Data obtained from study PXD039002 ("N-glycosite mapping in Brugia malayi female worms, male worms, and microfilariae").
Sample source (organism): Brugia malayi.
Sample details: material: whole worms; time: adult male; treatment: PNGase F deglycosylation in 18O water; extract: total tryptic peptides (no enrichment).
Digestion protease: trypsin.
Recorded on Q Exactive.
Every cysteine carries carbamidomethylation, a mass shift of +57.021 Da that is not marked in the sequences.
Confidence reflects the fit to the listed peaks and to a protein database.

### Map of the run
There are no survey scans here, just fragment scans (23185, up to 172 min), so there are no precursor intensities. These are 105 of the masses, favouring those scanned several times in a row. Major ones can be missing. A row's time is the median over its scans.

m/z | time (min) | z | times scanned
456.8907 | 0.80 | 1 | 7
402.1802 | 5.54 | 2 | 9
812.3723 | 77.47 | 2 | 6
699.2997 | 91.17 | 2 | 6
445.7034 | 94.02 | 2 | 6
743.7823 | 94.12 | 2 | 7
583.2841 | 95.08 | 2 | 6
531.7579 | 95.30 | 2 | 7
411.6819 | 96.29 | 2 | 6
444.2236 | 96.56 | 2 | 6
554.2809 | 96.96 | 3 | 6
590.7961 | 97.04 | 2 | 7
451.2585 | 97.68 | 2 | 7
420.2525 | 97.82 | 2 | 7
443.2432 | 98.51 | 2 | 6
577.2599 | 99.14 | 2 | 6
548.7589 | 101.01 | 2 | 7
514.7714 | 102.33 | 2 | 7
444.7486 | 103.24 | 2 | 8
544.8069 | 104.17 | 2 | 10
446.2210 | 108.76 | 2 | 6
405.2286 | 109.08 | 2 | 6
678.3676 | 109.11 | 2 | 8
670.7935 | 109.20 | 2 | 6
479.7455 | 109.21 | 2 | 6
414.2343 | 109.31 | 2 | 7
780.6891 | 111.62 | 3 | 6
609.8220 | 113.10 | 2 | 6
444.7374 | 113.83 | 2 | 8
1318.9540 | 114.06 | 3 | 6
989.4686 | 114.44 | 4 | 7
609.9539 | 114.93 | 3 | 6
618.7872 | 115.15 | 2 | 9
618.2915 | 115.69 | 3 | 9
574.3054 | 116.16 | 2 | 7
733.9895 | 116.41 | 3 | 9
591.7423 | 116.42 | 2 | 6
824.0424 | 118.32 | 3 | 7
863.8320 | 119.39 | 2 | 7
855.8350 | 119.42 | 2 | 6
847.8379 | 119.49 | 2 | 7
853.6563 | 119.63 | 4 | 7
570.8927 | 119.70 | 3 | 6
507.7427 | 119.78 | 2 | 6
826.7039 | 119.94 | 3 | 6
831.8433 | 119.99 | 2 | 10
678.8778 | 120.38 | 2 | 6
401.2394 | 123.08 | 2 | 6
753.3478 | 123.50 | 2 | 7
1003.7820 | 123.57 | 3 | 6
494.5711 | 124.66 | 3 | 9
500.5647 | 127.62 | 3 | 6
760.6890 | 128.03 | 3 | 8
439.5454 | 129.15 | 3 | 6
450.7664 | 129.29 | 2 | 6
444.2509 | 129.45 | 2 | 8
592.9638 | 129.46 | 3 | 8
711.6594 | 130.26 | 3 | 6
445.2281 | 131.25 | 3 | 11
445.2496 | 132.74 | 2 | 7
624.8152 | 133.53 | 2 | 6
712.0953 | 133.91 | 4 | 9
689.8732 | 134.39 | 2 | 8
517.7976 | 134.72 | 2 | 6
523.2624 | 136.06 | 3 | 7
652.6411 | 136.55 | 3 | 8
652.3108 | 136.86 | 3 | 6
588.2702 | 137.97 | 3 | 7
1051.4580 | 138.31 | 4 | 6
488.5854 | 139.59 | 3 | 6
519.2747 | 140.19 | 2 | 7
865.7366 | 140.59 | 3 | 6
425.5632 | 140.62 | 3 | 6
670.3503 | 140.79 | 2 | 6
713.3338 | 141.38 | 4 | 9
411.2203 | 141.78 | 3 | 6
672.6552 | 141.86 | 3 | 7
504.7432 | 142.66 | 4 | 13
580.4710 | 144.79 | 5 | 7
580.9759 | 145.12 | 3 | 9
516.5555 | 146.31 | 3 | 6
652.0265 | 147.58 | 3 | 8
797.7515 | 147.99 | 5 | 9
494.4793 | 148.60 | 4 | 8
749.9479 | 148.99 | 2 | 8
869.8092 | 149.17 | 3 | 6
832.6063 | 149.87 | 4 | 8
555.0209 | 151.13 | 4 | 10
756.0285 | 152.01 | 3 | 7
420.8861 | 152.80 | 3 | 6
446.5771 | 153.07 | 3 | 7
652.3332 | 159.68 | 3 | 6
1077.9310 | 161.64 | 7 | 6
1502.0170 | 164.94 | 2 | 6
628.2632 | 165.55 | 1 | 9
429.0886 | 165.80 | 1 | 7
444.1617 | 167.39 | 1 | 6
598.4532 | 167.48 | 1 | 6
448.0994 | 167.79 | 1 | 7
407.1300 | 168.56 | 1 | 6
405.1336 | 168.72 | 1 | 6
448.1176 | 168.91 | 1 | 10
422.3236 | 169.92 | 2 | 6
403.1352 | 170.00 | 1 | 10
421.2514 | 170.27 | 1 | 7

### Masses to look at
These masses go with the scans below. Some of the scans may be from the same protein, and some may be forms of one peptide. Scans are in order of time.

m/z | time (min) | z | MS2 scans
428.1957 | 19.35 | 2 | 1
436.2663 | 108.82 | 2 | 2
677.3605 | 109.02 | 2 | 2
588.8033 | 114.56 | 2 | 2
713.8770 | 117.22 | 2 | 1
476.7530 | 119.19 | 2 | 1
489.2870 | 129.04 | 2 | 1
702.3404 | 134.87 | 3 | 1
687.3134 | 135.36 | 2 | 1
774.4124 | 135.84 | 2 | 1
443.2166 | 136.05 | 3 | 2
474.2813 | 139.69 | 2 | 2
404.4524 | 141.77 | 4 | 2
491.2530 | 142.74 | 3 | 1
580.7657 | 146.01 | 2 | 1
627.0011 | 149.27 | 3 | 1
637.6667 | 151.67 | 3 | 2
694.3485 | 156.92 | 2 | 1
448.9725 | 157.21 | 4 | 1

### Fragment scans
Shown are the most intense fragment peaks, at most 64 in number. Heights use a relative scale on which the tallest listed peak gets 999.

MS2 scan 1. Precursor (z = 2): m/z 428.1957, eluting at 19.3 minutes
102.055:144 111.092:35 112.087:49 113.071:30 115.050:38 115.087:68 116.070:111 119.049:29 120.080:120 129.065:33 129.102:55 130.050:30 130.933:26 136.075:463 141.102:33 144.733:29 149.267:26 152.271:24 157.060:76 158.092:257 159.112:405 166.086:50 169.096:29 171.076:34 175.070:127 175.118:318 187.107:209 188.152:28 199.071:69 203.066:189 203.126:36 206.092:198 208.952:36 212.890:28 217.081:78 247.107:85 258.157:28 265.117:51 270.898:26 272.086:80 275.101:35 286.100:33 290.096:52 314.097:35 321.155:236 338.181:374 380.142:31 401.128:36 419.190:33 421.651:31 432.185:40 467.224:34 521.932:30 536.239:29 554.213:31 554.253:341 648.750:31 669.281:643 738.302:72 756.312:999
Fragment ions: [(102.06, "immonium E"), (112.09, "immonium R-17"), (136.08, "immonium Y"), (158.09, "y1-17"), (159.11, "a2"), (169.10, "b2-18"), (175.07, "internal SD-28"), (175.12, "y1"), (187.11, "b2"), (199.07, "internal SE-18"), (203.07, "internal SD"), (217.08, "internal SE"), (272.09, "internal SDS-18"), (290.10, "internal SDS"), (321.16, "y2-17"), (338.18, "y2"), (380.14, "internal SEY"), (419.19, "parent-18(2+)"), (467.22, "y3"), (536.24, "y4-18"), (554.25, "y4"), (669.28, "y5"), (738.30, "y6-18"), (756.31, "y6")]
Matches:
  VSDSEYR (99%)
Source protein: non-specific serine/threonine protein kinase (bma-unc-22, A0A0K0JSP5)

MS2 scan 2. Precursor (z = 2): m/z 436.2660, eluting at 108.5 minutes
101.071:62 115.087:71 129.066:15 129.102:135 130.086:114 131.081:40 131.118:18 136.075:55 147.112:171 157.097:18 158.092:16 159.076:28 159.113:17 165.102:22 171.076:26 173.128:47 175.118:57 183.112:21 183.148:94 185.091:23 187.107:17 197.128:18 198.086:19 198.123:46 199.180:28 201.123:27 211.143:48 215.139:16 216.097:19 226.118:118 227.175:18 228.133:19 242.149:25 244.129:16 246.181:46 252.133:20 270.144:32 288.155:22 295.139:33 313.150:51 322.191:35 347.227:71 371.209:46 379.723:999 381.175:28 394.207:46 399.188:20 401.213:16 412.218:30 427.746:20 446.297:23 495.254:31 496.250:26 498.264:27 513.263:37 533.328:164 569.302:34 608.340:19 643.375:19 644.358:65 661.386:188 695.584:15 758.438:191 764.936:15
Fragment ions: [(101.07, "immonium Q"), (129.10, "y1-18"), (130.09, "y1-17"), (147.11, "y1"), (159.11, "internal SV-28"), (173.13, "internal VT-28"), (183.11, "internal VT-18"), (183.15, "a2"), (187.11, "internal SV"), (198.09, "internal QS-18"), (198.12, "internal PQ-28"), (201.12, "internal VT"), (211.14, "b2"), (215.14, "y4-17(2+)"), (216.10, "internal QS"), (226.12, "internal PQ"), (246.18, "y2"), (270.14, "internal SVT-18"), (288.16, "internal SVT"), (295.14, "internal PQS-18"), (313.15, "internal PQS"), (322.19, "y6-18(2+)"), (347.23, "y3"), (371.21, "y7-17(2+)"), (379.72, "y7(2+)"), (412.22, "internal PQSV"), (446.30, "y4"), (513.26, "internal PQSVT"), (533.33, "y5"), (608.34, "b6-18"), (643.38, "y6-18"), (644.36, "y6-17"), (661.39, "y6"), (758.44, "y7")]
Matches:
  LPQSVTVK (99%)
Source protein: non-specific serine/threonine protein kinase (bma-unc-22, A0A0K0JSP5)

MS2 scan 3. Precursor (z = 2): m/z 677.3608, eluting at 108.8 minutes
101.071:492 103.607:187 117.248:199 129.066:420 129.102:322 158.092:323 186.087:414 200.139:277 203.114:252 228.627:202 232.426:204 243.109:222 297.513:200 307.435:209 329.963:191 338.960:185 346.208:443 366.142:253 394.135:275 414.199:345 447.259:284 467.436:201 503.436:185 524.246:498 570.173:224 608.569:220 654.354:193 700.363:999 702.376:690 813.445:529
Fragment ions: no assignments
Matches: unassigned

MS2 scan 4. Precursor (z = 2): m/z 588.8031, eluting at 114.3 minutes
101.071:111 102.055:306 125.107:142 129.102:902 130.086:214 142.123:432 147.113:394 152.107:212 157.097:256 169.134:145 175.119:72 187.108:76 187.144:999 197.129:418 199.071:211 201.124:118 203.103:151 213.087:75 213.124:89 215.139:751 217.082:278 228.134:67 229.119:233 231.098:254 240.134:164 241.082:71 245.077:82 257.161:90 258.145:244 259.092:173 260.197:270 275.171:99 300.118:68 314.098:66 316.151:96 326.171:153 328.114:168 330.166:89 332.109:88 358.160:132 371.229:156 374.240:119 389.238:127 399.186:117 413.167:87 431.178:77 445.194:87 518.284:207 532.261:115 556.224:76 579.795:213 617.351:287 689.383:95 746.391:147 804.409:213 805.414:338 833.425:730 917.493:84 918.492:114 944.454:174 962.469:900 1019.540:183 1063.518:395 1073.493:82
Fragment ions: [(102.06, "immonium E"), (129.10, "y1-18"), (130.09, "y1-17"), (147.11, "y1"), (187.14, "a2"), (197.13, "b2-18"), (199.07, "internal ES-18"), (201.12, "internal EV-28"), (203.10, "internal TE-28"), (213.09, "internal TE-18"), (215.14, "b2"), (217.08, "internal ES"), (229.12, "internal EV"), (231.10, "internal TE"), (241.08, "internal EE-18"), (259.09, "internal EE"), (260.20, "y2"), (316.15, "internal SEV"), (326.17, "b3-18"), (358.16, "internal EVE"), (371.23, "y3-18"), (389.24, "y3"), (445.19, "internal ESEV"), (518.28, "y4"), (532.26, "y9(2+)"), (579.80, "parent-18(2+)"), (617.35, "y5"), (746.39, "y6"), (833.43, "y7"), (944.45, "y8-18"), (962.47, "y8"), (1063.52, "y9")]
Matches:
  LTESEVEELK (99%)
Source protein: Bm2042 (Bm1_31490, A0A0H5SR66)
Likely co-fragmented peptide: GVTLDESVVQK, 2+, precursor 587.82. Ions: b2 157.10, b3 258.15, y2 275.17, y3 374.24, y6 689.38, y7 804.41, y8 917.49

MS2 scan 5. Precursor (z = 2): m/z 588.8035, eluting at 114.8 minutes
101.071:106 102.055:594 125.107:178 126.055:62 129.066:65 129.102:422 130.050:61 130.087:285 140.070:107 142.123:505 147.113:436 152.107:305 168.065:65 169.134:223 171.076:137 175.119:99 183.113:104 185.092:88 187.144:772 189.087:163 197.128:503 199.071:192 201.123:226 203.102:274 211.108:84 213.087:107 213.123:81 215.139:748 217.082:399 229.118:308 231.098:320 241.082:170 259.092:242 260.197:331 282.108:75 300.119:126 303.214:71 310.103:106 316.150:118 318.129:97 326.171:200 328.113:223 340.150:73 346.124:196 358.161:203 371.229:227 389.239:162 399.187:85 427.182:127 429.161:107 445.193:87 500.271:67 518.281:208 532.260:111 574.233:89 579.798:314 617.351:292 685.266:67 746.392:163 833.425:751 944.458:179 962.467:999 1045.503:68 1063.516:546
Same precursor as scan 4. The peaks in common include scan 4's y3, y4, y5, y6, y7, y8, y9 and y9(2+).
Fragment ions: [(102.06, "immonium E"), (129.10, "y1-18"), (130.09, "y1-17"), (147.11, "y1"), (187.14, "a2"), (189.09, "internal ES-28"), (197.13, "b2-18"), (199.07, "internal ES-18"), (201.12, "internal EV-28"), (203.10, "internal TE-28"), (211.11, "internal EV-18"), (213.09, "internal TE-18"), (215.14, "b2"), (217.08, "internal ES"), (229.12, "internal EV"), (231.10, "internal TE"), (241.08, "internal EE-18"), (259.09, "internal EE"), (260.20, "y2"), (300.12, "internal TES-18"), (316.15, "internal SEV"), (318.13, "internal TES"), (326.17, "b3-18"), (328.11, "internal ESE-18"), (340.15, "internal EVE-18"), (346.12, "internal ESE"), (358.16, "internal EVE"), (371.23, "y3-18"), (389.24, "y3"), (445.19, "internal ESEV"), (500.27, "y4-18"), (518.28, "y4"), (532.26, "y9(2+)"), (579.80, "parent-18(2+)"), (617.35, "y5"), (746.39, "y6"), (833.43, "y7"), (944.46, "y8-18"), (962.47, "y8"), (1045.50, "y9-18"), (1063.52, "y9")]
Matches:
  LTESEVEELK (99%)
Source protein: Bm2042 (Bm1_31490, A0A0H5SR66)

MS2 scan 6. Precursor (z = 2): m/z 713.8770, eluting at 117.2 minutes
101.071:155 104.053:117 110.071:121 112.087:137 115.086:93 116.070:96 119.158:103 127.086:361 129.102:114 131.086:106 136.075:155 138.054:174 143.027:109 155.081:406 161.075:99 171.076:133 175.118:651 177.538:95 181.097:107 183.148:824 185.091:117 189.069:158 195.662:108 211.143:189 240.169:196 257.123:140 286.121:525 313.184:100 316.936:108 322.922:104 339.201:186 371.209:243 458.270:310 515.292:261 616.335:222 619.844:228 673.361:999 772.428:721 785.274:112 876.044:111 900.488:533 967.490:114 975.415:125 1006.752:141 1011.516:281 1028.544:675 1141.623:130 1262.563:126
Fragment ions: [(101.07, "immonium Q"), (104.05, "immonium M"), (112.09, "immonium R-17"), (127.09, "internal GP-28"), (155.08, "internal GP"), (161.08, "a2"), (175.12, "y1"), (183.15, "internal PI-28"), (185.09, "internal PS"), (189.07, "b2"), (211.14, "internal PI"), (257.12, "internal QQ"), (286.12, "b3"), (339.20, "internal PIQ"), (458.27, "y4"), (515.29, "y5"), (616.34, "y6"), (619.84, "y12(2+)"), (673.36, "y7"), (772.43, "y8"), (900.49, "y9"), (1011.52, "y10-17"), (1028.54, "y10"), (1141.62, "y11")]
Matches:
  MGPIQQVGTGPSVR (99%)
Source protein: BMA-RAB-1 (bma-rab-1, A0A0H5S8N4)

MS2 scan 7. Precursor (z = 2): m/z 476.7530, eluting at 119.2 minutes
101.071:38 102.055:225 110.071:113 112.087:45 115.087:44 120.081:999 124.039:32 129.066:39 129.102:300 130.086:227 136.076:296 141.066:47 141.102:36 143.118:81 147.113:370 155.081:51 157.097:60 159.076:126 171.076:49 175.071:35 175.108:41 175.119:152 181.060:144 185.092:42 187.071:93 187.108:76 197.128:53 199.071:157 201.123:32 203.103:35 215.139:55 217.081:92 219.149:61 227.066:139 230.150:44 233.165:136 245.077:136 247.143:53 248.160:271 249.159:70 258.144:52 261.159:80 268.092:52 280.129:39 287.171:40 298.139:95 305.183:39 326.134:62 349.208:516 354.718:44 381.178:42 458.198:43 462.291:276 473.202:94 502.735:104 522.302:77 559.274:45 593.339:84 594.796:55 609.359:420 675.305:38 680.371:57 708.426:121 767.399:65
Fragment ions: [(102.06, "a1"), (120.08, "immonium F"), (129.10, "y1-18"), (130.09, "y1-17"), (147.11, "y1"), (175.11, "internal TT-28"), (185.09, "internal TT-18"), (197.13, "internal IT-18"), (203.10, "internal TT"), (215.14, "internal IT"), (217.08, "a2"), (219.15, "internal VF-28"), (227.07, "b2-18"), (230.15, "y2-18"), (233.17, "internal FI-28"), (245.08, "b2"), (247.14, "internal VF"), (248.16, "y2"), (261.16, "internal FI"), (305.18, "y5(2+)"), (326.13, "b3-18"), (349.21, "y3"), (354.72, "y6(2+)"), (462.29, "y4"), (473.20, "b4-18"), (609.36, "y5"), (708.43, "y6")]
Matches:
  EDVFITTK (99%)
Source protein: Bm2042 (Bm1_31490, A0A0H5SR66)

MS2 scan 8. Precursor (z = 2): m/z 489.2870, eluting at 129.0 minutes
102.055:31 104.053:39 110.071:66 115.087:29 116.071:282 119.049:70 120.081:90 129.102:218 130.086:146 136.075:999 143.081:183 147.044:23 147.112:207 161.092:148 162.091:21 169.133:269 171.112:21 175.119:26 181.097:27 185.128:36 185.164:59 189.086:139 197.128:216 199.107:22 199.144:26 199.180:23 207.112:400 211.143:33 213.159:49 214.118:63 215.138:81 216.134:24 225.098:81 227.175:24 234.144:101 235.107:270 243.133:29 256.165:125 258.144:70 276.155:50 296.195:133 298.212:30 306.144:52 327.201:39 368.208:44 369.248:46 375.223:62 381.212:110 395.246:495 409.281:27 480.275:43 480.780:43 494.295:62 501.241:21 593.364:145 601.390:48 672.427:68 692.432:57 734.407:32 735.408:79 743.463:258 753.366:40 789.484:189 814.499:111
Fragment ions: [(102.06, "immonium E"), (115.09, "internal AA-28"), (129.10, "y1-18"), (130.09, "y1-17"), (136.08, "immonium Y"), (143.08, "internal AA"), (147.11, "y1"), (185.13, "internal AL"), (185.16, "internal LV-28"), (199.18, "internal LL-28"), (207.11, "a2"), (213.16, "internal LV"), (214.12, "internal AAA"), (227.18, "internal LL"), (235.11, "b2"), (256.17, "internal AAL"), (258.14, "y2-18"), (276.16, "y2"), (298.21, "internal ALL"), (306.14, "b3"), (327.20, "internal AAAL"), (369.25, "internal AALL"), (375.22, "y3"), (480.28, "parent-18(2+)"), (480.78, "parent-18(2+)+i"), (601.39, "y5"), (672.43, "y6"), (743.46, "y7"), (814.50, "y8")]
Matches:
  YAAALLVEK (99%)
Source protein: non-specific serine/threonine protein kinase (bma-unc-22, A0A0K0JSP5)

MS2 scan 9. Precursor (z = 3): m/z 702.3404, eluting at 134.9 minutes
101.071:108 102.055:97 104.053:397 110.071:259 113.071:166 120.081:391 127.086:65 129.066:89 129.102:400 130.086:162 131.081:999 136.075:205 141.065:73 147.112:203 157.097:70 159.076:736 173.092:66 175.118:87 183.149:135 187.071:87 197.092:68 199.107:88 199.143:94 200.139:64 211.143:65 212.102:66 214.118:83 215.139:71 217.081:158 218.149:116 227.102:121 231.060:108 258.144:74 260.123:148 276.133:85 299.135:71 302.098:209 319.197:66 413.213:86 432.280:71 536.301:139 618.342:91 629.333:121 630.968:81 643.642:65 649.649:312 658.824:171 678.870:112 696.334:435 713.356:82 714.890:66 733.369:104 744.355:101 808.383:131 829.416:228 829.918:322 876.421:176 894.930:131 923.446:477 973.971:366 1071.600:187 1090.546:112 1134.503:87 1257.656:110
Fragment ions: [(102.06, "immonium E"), (104.05, "immonium M"), (129.10, "y1-18"), (130.09, "y1-17"), (131.08, "a2"), (141.07, "b2-18"), (147.11, "y1"), (157.10, "internal VG"), (159.08, "b2"), (173.09, "internal AT"), (183.15, "internal PL-28"), (187.07, "internal DA"), (199.11, "internal EP-28"), (200.14, "y2-18"), (211.14, "internal PL"), (215.14, "internal LT"), (218.15, "y2"), (227.10, "internal EP"), (231.06, "internal DD"), (260.12, "b3"), (299.14, "b4-18"), (302.10, "internal DDA"), (319.20, "y3"), (432.28, "y4"), (536.30, "y10(2+)"), (618.34, "y6"), (629.33, "y12(2+)"), (649.65, "y19(3+)"), (678.87, "y13(2+)"), (696.33, "parent-18(3+)"), (733.37, "y7"), (829.42, "y16(2+)"), (829.92, "y16(2+)+i"), (894.93, "y17(2+)"), (923.45, "y18(2+)"), (973.97, "y19(2+)"), (1071.60, "y10"), (1257.66, "y12")]
Matches:
  SATGMDDAVGEPLKN(deam)GELTAK (99%)
Source protein: non-specific serine/threonine protein kinase (bma-unc-22, A0A0K0JSP5)

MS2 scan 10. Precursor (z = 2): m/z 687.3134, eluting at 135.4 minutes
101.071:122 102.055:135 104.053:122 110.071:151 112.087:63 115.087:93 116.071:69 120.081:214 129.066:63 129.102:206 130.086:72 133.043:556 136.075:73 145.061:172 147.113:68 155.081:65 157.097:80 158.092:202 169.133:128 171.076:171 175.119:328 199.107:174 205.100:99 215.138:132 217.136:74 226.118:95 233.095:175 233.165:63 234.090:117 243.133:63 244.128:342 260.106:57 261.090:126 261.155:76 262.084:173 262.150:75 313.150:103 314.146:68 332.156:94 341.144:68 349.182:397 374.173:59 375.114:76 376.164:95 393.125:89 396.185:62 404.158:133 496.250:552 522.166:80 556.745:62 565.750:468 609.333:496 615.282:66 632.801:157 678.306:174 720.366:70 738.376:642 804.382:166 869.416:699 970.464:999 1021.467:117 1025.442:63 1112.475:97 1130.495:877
Fragment ions: [(102.06, "immonium E"), (104.05, "immonium M"), (112.09, "immonium R-17"), (120.08, "immonium F"), (129.10, "internal GV-28"), (133.04, "immonium C(cam)"), (145.06, "b2"), (157.10, "internal GV"), (158.09, "y1-17"), (175.12, "y1"), (205.10, "internal TM-28"), (215.14, "internal EL-28"), (226.12, "b3-18"), (233.10, "internal TM"), (234.09, "internal CT-28"), (243.13, "internal EL"), (244.13, "b3"), (260.11, "internal VC"), (261.09, "internal ME"), (262.08, "internal CT"), (262.15, "y2"), (332.16, "y3-17"), (349.18, "y3"), (374.17, "internal MEL"), (375.11, "internal CTM-18"), (376.16, "a4"), (393.13, "internal CTM"), (404.16, "b4"), (496.25, "y4"), (522.17, "internal CTME"), (556.75, "y9-18(2+)"), (565.75, "y9(2+)"), (609.33, "y5"), (615.28, "y10(2+)"), (678.31, "parent-18(2+)"), (720.37, "y6-18"), (738.38, "y6"), (869.42, "y7"), (970.46, "y8"), (1025.44, "b9"), (1112.48, "b10"), (1130.50, "y9")]
Matches:
  SGVCTMELFSSR (99%)
Source protein: non-specific serine/threonine protein kinase (bma-unc-22, A0A0K0JSP5)

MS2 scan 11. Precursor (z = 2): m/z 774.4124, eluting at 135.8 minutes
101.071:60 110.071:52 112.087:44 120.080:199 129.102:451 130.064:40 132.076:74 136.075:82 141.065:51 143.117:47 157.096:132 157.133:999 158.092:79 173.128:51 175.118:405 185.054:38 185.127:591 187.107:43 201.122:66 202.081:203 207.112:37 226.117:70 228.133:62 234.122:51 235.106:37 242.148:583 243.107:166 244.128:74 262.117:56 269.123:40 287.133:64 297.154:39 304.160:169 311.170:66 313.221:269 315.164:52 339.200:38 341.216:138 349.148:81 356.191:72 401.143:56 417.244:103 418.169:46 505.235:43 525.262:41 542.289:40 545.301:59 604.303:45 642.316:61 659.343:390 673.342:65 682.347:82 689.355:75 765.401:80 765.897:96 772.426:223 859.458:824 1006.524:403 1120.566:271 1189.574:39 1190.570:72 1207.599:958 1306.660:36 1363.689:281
Fragment ions: [(101.07, "immonium Q"), (112.09, "immonium R-17"), (120.08, "immonium F"), (129.10, "internal GV-28"), (157.10, "internal GV"), (157.13, "a2"), (158.09, "y1-17"), (173.13, "internal SI-28"), (175.12, "y1"), (185.13, "b2"), (187.11, "internal VS"), (201.12, "internal SI"), (202.08, "internal SN"), (207.11, "internal FS-28"), (226.12, "internal GVS-18"), (228.13, "internal IN"), (234.12, "internal NF-28"), (235.11, "internal FS"), (242.15, "b3"), (243.11, "internal NQ"), (244.13, "internal GVS"), (262.12, "internal NF"), (287.13, "y2-17"), (297.15, "internal SIN-18"), (304.16, "y2"), (313.22, "a4"), (315.16, "internal SIN"), (341.22, "b4"), (349.15, "internal SNF"), (356.19, "internal INQ"), (417.24, "y3"), (525.26, "b6-17"), (542.29, "b6"), (545.30, "y4"), (604.30, "y10(2+)"), (642.32, "y5-17"), (659.34, "y5"), (673.34, "y12-18(2+)"), (682.35, "y12(2+)"), (689.36, "b7"), (765.40, "parent-18(2+)"), (765.90, "parent-17(2+)"), (772.43, "y6"), (859.46, "y7"), (1006.52, "y8"), (1120.57, "y9"), (1190.57, "y10-17"), (1207.60, "y10"), (1306.66, "y11"), (1363.69, "y12")]
Matches:
  AIGVSNFSINQIER (99%)
Source protein: Bm2042 (Bm1_31490, A0A0H5SR66)

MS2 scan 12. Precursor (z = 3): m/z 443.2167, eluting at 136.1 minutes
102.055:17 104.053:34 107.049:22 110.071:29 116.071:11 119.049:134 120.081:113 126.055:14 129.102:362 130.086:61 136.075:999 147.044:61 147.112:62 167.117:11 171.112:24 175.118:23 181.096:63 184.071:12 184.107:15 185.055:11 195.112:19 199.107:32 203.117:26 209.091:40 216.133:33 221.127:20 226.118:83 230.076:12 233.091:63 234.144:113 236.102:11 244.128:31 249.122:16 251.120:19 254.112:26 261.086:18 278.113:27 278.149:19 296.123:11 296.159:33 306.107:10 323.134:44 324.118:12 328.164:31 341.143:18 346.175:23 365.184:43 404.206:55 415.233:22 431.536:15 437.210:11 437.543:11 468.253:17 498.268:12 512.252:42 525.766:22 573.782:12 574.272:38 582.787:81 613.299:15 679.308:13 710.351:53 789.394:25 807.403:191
Fragment ions: [(104.05, "immonium M"), (120.08, "immonium F"), (129.10, "y1-18"), (130.09, "y1-17"), (136.08, "immonium Y"), (147.11, "y1"), (167.12, "internal PP-28"), (171.11, "internal PT-28"), (181.10, "internal PT-18"), (195.11, "internal PP"), (199.11, "internal PT"), (216.13, "y2-18"), (221.13, "internal TF-28"), (230.08, "internal ND"), (234.14, "y2"), (244.13, "internal DK"), (249.12, "internal TF"), (261.09, "b2-17"), (278.11, "b2"), (278.15, "internal PPT-18"), (296.16, "internal PPT"), (328.16, "internal PTF-18"), (346.18, "internal PTF"), (365.18, "y3"), (404.21, "y7(2+)"), (437.21, "parent-18(3+)"), (437.54, "parent-17(3+)"), (468.25, "y8(2+)"), (512.25, "y4"), (525.77, "y9(2+)"), (573.78, "y10-18(2+)"), (574.27, "y10-17(2+)"), (582.79, "y10(2+)"), (613.30, "y5"), (710.35, "y6"), (789.39, "y7-18"), (807.40, "y7")]
Matches:
  YNDKPPTFMSK (99%)
Source protein: non-specific serine/threonine protein kinase (bma-unc-22, A0A0K0JSP5)

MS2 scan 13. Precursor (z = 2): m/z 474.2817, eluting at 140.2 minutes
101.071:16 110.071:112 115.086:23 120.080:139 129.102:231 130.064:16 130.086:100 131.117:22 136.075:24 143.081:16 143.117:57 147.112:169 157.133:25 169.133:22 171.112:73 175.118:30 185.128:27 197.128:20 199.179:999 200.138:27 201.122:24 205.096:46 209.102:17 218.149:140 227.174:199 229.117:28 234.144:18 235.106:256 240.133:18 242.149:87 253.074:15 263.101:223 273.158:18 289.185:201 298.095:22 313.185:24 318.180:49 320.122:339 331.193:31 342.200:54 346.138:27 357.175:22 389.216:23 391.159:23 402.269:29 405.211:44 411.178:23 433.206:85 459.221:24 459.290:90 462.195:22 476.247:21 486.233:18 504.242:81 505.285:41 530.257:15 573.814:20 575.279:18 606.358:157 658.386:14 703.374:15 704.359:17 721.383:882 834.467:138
Fragment ions: [(115.09, "internal AA-28"), (120.08, "immonium F"), (129.10, "y1-18"), (130.09, "y1-17"), (143.08, "internal AA"), (143.12, "internal GL-28"), (147.11, "y1"), (157.13, "internal LA-28"), (171.11, "internal GL"), (185.13, "internal LA"), (199.18, "a2"), (200.14, "y2-18"), (201.12, "y2-17"), (205.10, "internal FG"), (218.15, "y2"), (227.17, "b2"), (229.12, "internal ID"), (235.11, "internal DF-28"), (242.15, "internal GLA"), (263.10, "internal DF"), (289.19, "y3"), (313.19, "internal GLAA"), (318.18, "internal FGL"), (320.12, "internal DFG"), (342.20, "b3"), (389.22, "internal FGLA"), (402.27, "y4"), (433.21, "internal IDFG"), (459.29, "y5"), (606.36, "y6"), (703.37, "y7-18"), (704.36, "y7-17"), (721.38, "y7"), (834.47, "y8")]
Matches:
  LIDFGLAAK (99%)
Source protein: non-specific serine/threonine protein kinase (bma-unc-22, A0A0K0JSP5)

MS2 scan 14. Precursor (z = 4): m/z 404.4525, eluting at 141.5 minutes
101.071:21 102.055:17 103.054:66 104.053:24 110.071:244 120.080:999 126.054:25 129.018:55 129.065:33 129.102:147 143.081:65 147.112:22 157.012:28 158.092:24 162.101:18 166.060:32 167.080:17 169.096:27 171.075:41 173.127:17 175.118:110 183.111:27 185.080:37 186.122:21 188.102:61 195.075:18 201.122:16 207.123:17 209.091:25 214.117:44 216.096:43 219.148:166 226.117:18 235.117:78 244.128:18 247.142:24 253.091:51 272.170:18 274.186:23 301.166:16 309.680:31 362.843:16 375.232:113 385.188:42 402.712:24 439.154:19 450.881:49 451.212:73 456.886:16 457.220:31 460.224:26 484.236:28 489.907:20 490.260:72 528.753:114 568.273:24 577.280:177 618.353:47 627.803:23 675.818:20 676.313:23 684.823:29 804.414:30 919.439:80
Fragment ions: [(110.07, "immonium H"), (120.08, "immonium F"), (158.09, "y1-17"), (173.13, "internal TV-28"), (175.12, "y1"), (183.11, "internal TV-18"), (186.12, "internal VN-28"), (188.10, "internal NT-28"), (201.12, "internal TV"), (207.12, "internal PH-28"), (214.12, "internal VN"), (216.10, "internal NT"), (219.15, "a2"), (235.12, "internal PH"), (244.13, "internal DK"), (247.14, "b2"), (253.09, "internal HD"), (274.19, "y2"), (301.17, "y5-17(2+)"), (309.68, "y5(2+)"), (375.23, "y3"), (385.19, "y10(3+)"), (402.71, "y7(2+)"), (439.15, "internal HDAD"), (456.89, "y12(3+)"), (460.22, "y8(2+)"), (489.91, "y13(3+)"), (490.26, "y4"), (528.75, "y9(2+)"), (568.27, "y10-18(2+)"), (577.28, "y10(2+)"), (618.35, "y5"), (627.80, "y11(2+)"), (675.82, "y12-18(2+)"), (676.31, "y12-17(2+)"), (684.82, "y12(2+)"), (804.41, "y7"), (919.44, "y8")]
Matches:
  FVNTPHDADKDTVR (99%)
Source protein: non-specific serine/threonine protein kinase (bma-unc-22, A0A0K0JSP5)

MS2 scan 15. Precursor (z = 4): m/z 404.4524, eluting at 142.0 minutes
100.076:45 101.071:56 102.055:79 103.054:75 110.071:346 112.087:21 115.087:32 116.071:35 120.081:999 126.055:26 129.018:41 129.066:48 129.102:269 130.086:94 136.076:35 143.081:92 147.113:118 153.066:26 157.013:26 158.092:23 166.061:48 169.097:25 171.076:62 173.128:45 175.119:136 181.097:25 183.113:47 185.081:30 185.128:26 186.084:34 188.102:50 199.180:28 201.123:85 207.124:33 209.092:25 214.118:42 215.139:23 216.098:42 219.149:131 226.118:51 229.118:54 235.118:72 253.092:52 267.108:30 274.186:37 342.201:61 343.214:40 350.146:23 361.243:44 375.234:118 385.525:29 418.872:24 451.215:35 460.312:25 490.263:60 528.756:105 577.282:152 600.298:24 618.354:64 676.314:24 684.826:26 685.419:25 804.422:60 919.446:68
Same precursor as scan 14. Recurring here: scan 14's y3, y4, y5, y7, y8, y9(2+), y10(2+) and y12(2+).
Fragment ions: [(110.07, "immonium H"), (112.09, "immonium R-17"), (120.08, "immonium F"), (158.09, "y1-17"), (173.13, "internal TV-28"), (175.12, "y1"), (183.11, "internal TV-18"), (188.10, "internal NT-28"), (201.12, "internal TV"), (207.12, "internal PH-28"), (214.12, "internal VN"), (216.10, "internal NT"), (219.15, "a2"), (235.12, "internal PH"), (253.09, "internal HD"), (274.19, "y2"), (350.15, "internal PHD"), (375.23, "y3"), (418.87, "y11(3+)"), (490.26, "y4"), (528.76, "y9(2+)"), (577.28, "y10(2+)"), (618.35, "y5"), (676.31, "y12-17(2+)"), (684.83, "y12(2+)"), (804.42, "y7"), (919.45, "y8")]
Matches:
  FVNTPHDADKDTVR (99%)
Source protein: non-specific serine/threonine protein kinase (bma-unc-22, A0A0K0JSP5)

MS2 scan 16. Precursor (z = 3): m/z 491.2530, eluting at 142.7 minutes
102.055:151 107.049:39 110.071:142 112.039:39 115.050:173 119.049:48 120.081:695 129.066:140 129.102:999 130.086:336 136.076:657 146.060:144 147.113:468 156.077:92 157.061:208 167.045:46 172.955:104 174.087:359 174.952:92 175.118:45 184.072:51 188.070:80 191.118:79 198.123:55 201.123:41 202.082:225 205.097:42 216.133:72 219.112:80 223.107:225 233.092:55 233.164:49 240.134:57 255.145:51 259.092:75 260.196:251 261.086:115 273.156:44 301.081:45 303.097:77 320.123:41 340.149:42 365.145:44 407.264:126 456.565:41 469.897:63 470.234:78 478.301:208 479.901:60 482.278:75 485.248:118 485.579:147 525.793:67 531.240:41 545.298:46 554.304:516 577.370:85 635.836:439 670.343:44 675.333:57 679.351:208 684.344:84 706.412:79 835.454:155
Fragment ions: [(102.06, "immonium E"), (120.08, "immonium F"), (129.10, "y1-18"), (130.09, "y1-17"), (136.08, "immonium Y"), (147.11, "y1"), (174.09, "a2"), (184.07, "b2-18"), (191.12, "internal AF-28"), (198.12, "internal SK-18"), (202.08, "b2"), (216.13, "internal SK"), (219.11, "internal AF"), (255.15, "internal GSK-18"), (259.09, "internal EE"), (260.20, "y2"), (273.16, "internal GSK"), (365.15, "b3"), (407.26, "y3"), (478.30, "y4"), (482.28, "y8(2+)"), (485.25, "parent-18(3+)"), (485.58, "parent-17(3+)"), (525.79, "y9(2+)"), (545.30, "y10-18(2+)"), (554.30, "y10(2+)"), (577.37, "y5"), (635.84, "y11(2+)"), (670.34, "y12-18(2+)"), (679.35, "y12(2+)"), (706.41, "y6"), (835.45, "y7")]
Matches:
  NSYGSKEEVAFLK (99%)
Source protein: non-specific serine/threonine protein kinase (bma-unc-22, A0A0K0JSP5)

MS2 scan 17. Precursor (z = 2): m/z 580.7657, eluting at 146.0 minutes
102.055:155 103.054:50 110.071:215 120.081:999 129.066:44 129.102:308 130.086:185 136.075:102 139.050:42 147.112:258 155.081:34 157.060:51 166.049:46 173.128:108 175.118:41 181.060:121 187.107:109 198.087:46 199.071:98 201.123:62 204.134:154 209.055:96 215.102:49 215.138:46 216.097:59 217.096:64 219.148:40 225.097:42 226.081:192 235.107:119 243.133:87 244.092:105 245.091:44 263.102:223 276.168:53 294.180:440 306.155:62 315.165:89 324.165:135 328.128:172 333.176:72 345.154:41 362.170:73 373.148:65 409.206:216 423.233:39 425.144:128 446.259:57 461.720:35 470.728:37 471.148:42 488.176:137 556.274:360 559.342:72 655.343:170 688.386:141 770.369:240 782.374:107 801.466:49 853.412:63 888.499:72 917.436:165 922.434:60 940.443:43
Fragment ions: [(102.06, "a1"), (120.08, "immonium F"), (129.10, "y1-18"), (130.09, "y1-17"), (147.11, "y1"), (215.10, "internal DV"), (216.10, "a2"), (226.08, "b2-18"), (235.11, "internal FD-28"), (244.09, "b2"), (263.10, "internal FD"), (276.17, "y2-18"), (294.18, "y2"), (362.17, "internal FDV"), (373.15, "b3-18"), (409.21, "y3"), (488.18, "b4-18"), (556.27, "y4"), (655.34, "y5"), (770.37, "y6"), (917.44, "y7")]
Matches:
  ENFDVFDFK (99%)
Source protein: Bm2042 (Bm1_31490, A0A0H5SR66)
Likely co-fragmented peptide: VSHVSTGGGASLELLEGK, 3+, precursor 580.98. Ions: b2 187.11, y2 204.13, b3 324.17, y3 333.18, b4 423.23, y4 446.26, y5 559.34, y6 688.39, b9 782.37, y7 801.47, b10 853.41, y8 888.50, b11 940.44

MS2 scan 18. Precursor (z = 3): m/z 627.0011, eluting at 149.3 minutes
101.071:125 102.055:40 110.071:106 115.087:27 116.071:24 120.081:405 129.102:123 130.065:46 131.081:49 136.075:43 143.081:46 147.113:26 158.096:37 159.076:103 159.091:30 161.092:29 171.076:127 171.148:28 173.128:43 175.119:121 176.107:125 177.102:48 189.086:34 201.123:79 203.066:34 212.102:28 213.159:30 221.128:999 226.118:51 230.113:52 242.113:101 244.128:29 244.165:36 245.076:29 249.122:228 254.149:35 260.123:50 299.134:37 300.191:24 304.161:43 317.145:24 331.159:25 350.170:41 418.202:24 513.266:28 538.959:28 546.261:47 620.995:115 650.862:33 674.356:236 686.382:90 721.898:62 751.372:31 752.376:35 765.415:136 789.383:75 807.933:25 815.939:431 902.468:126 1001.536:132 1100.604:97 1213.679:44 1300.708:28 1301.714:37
Fragment ions: [(101.07, "immonium Q"), (102.06, "immonium E"), (115.09, "internal AA-28"), (120.08, "immonium F"), (131.08, "internal SA-28"), (143.08, "internal AA"), (159.08, "internal SA"), (161.09, "internal TS-28"), (171.08, "internal TS-18"), (173.13, "internal SL-28"), (175.12, "y1"), (189.09, "internal TS"), (201.12, "internal SL"), (212.10, "internal SAA-18"), (213.16, "internal LV"), (221.13, "a2"), (230.11, "internal SAA"), (242.11, "internal TSA-18"), (244.13, "internal DK"), (249.12, "b2"), (260.12, "internal TSA"), (300.19, "internal SLV"), (304.16, "y2"), (317.15, "internal SAAS"), (331.16, "internal TSAA"), (350.17, "b3"), (418.20, "y3"), (546.26, "y4"), (621.00, "parent-18(3+)"), (650.86, "y11(2+)"), (674.36, "y5"), (686.38, "y12(2+)"), (721.90, "y13(2+)"), (765.42, "y14(2+)"), (789.38, "y6"), (815.94, "y15(2+)"), (902.47, "y7"), (1001.54, "y8"), (1100.60, "y9"), (1213.68, "y10"), (1300.71, "y11"), (1301.71, "y11+i")]
Matches:
  TFTSAASLVVLDKQNER (99%)
Source protein: non-specific serine/threonine protein kinase (bma-unc-22, A0A0K0JSP5)

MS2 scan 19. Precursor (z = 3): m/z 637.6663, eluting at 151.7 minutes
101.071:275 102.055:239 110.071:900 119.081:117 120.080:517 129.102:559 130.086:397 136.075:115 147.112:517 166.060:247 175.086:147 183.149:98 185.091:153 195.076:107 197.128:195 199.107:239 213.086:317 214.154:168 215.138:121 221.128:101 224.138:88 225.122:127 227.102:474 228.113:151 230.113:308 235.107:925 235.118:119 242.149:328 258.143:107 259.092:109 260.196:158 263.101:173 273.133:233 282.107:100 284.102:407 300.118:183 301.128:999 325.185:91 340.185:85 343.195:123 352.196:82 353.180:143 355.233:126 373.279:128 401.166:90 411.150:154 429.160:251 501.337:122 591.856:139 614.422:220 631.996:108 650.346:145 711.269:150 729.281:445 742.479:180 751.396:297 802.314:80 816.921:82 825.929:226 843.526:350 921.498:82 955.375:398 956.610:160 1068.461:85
Fragment ions: [(101.07, "immonium Q"), (102.06, "immonium E"), (110.07, "immonium H"), (129.10, "y1-18"), (130.09, "y1-17"), (136.08, "immonium Y"), (147.11, "y1"), (260.20, "y2"), (273.13, "a2"), (282.11, "internal PDS-18"), (300.12, "internal PDS"), (301.13, "b2"), (325.19, "internal LTQ-18"), (340.19, "internal PEL"), (343.20, "internal LTQ"), (355.23, "internal LQL"), (373.28, "y3"), (429.16, "internal PDSE"), (501.34, "y4"), (591.86, "y10(2+)"), (614.42, "y5"), (711.27, "b6-18"), (729.28, "b6"), (742.48, "y6"), (843.53, "y7"), (955.38, "b8"), (956.61, "y8"), (1068.46, "b9")]
Matches:
  YHPDSEPELTQLQLIK (99%)
Source protein: Serine/threonine protein phosphatase 2A regulatory subunit (Bma-pptr-1, A0A7I4KMN3)

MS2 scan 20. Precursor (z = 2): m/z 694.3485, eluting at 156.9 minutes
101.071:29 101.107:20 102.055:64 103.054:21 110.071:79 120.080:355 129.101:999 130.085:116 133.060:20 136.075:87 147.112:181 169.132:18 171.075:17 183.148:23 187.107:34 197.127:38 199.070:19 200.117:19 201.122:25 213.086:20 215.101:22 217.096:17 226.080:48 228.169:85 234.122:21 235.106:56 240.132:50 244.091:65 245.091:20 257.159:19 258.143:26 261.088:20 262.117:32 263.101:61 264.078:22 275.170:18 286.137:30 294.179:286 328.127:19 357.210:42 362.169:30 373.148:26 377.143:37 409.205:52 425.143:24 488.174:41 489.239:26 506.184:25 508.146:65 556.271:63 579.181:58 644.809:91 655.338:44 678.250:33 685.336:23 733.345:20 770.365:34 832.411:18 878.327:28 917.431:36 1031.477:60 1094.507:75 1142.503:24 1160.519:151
Against scan 17, this peptide measures about 227.17 Da heavier. Recurring here: scan 17's y1, y2, y3, y4, y5, y6 and y7.
Fragment ions: [(101.11, "immonium K"), (102.06, "immonium E"), (120.08, "immonium F"), (129.10, "y1-18"), (130.09, "y1-17"), (147.11, "y1"), (187.11, "internal DV-28"), (215.10, "internal DV"), (226.08, "internal EN-18"), (228.17, "b2"), (234.12, "internal NF-28"), (235.11, "internal FD-28"), (240.13, "internal KE-18"), (244.09, "internal EN"), (258.14, "internal KE"), (262.12, "internal NF"), (263.10, "internal FD"), (294.18, "y2"), (357.21, "b3"), (362.17, "internal FDV"), (377.14, "internal NFD"), (409.21, "y3"), (506.18, "internal ENFD"), (556.27, "y4"), (644.81, "y10(2+)"), (655.34, "y5"), (685.34, "parent-18(2+)"), (733.35, "b6"), (770.37, "y6"), (832.41, "b7"), (917.43, "y7"), (1031.48, "y8"), (1094.51, "b9"), (1142.50, "y9-18"), (1160.52, "y9")]
Matches:
  VKENFDVFDFK (99%)
Source protein: Bm2042 (Bm1_31490, A0A0H5SR66)

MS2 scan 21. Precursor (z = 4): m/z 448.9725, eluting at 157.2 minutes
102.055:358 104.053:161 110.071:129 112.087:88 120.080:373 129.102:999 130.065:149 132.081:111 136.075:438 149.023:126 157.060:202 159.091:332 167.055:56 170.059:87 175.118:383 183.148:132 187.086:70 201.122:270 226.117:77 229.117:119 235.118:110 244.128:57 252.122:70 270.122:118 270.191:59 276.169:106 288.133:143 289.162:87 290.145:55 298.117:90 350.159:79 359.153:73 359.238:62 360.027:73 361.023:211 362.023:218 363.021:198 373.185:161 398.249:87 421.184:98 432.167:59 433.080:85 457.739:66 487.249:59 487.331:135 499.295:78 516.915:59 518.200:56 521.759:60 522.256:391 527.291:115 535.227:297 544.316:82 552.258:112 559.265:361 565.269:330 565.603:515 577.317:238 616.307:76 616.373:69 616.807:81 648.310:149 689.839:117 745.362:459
Fragment ions: [(102.06, "immonium E"), (104.05, "immonium M"), (112.09, "immonium R-17"), (120.08, "immonium F"), (159.09, "immonium W"), (175.12, "y1"), (201.12, "a2"), (229.12, "b2"), (290.15, "y2"), (359.15, "internal KDD"), (373.19, "y6(2+)"), (421.18, "y3"), (487.25, "internal KDDK"), (518.20, "y4-17"), (522.26, "y12(3+)"), (535.23, "y4"), (552.26, "y9(2+)"), (565.27, "y13(3+)"), (565.60, "y13(3+)+i"), (616.31, "y10(2+)"), (616.81, "y10(2+)+i"), (648.31, "y5"), (689.84, "y11(2+)"), (745.36, "y6")]
Matches:
  VEWFKDDKPINMDR (99%)
Source protein: non-specific serine/threonine protein kinase (bma-unc-22, A0A0K0JSP5)

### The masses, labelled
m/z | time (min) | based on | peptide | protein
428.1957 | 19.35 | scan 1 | VSDSEYR | bma-unc-22
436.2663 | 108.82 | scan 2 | LPQSVTVK | bma-unc-22
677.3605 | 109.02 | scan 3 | unknown | -
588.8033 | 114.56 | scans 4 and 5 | LTESEVEELK | Bm2042 (A0A0H5SR66)
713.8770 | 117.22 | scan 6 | MGPIQQVGTGPSVR | bma-rab-1
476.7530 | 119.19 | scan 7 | EDVFITTK | Bm2042 (A0A0H5SR66)
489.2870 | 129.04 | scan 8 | YAAALLVEK | bma-unc-22
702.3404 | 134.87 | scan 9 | SATGMDDAVGEPLKN(deam)GELTAK | bma-unc-22
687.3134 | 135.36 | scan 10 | SGVCTMELFSSR | bma-unc-22
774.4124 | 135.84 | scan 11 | AIGVSNFSINQIER | Bm2042 (A0A0H5SR66)
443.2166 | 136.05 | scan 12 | YNDKPPTFMSK | bma-unc-22
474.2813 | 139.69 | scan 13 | LIDFGLAAK | bma-unc-22
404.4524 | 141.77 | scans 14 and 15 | FVNTPHDADKDTVR | bma-unc-22
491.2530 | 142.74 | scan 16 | NSYGSKEEVAFLK | bma-unc-22
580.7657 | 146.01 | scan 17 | ENFDVFDFK | Bm2042 (A0A0H5SR66)
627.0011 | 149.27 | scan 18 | TFTSAASLVVLDKQNER | bma-unc-22
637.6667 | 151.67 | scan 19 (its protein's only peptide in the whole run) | YHPDSEPELTQLQLIK | Bma-pptr-1 (rests on one peptide)
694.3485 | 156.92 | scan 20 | VKENFDVFDFK | Bm2042 (A0A0H5SR66)
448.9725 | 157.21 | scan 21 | VEWFKDDKPINMDR | bma-unc-22

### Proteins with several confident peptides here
- Scans 1, 2, 8, 9, 10, 12, 13, 14, 15, 16, 18 and 21: 11 peptides of non-specific serine/threonine protein kinase (bma-unc-22, A0A0K0JSP5). These scans cover residues 5896-5909, 6005-6013, 6266-6278, 6345-6358, 6365-6376, 6459-6469, 6556-6576, 6658-6664, 6688-6704, 6709-6716 and 6788-6796 of its 6796 residues.
- Scans 4, 5, 7, 11, 17 and 20: 5 peptides of Bm2042 (Bm1_31490, A0A0H5SR66). These scans cover residues 73-80, 149-162 and 270-290 of its 317 residues.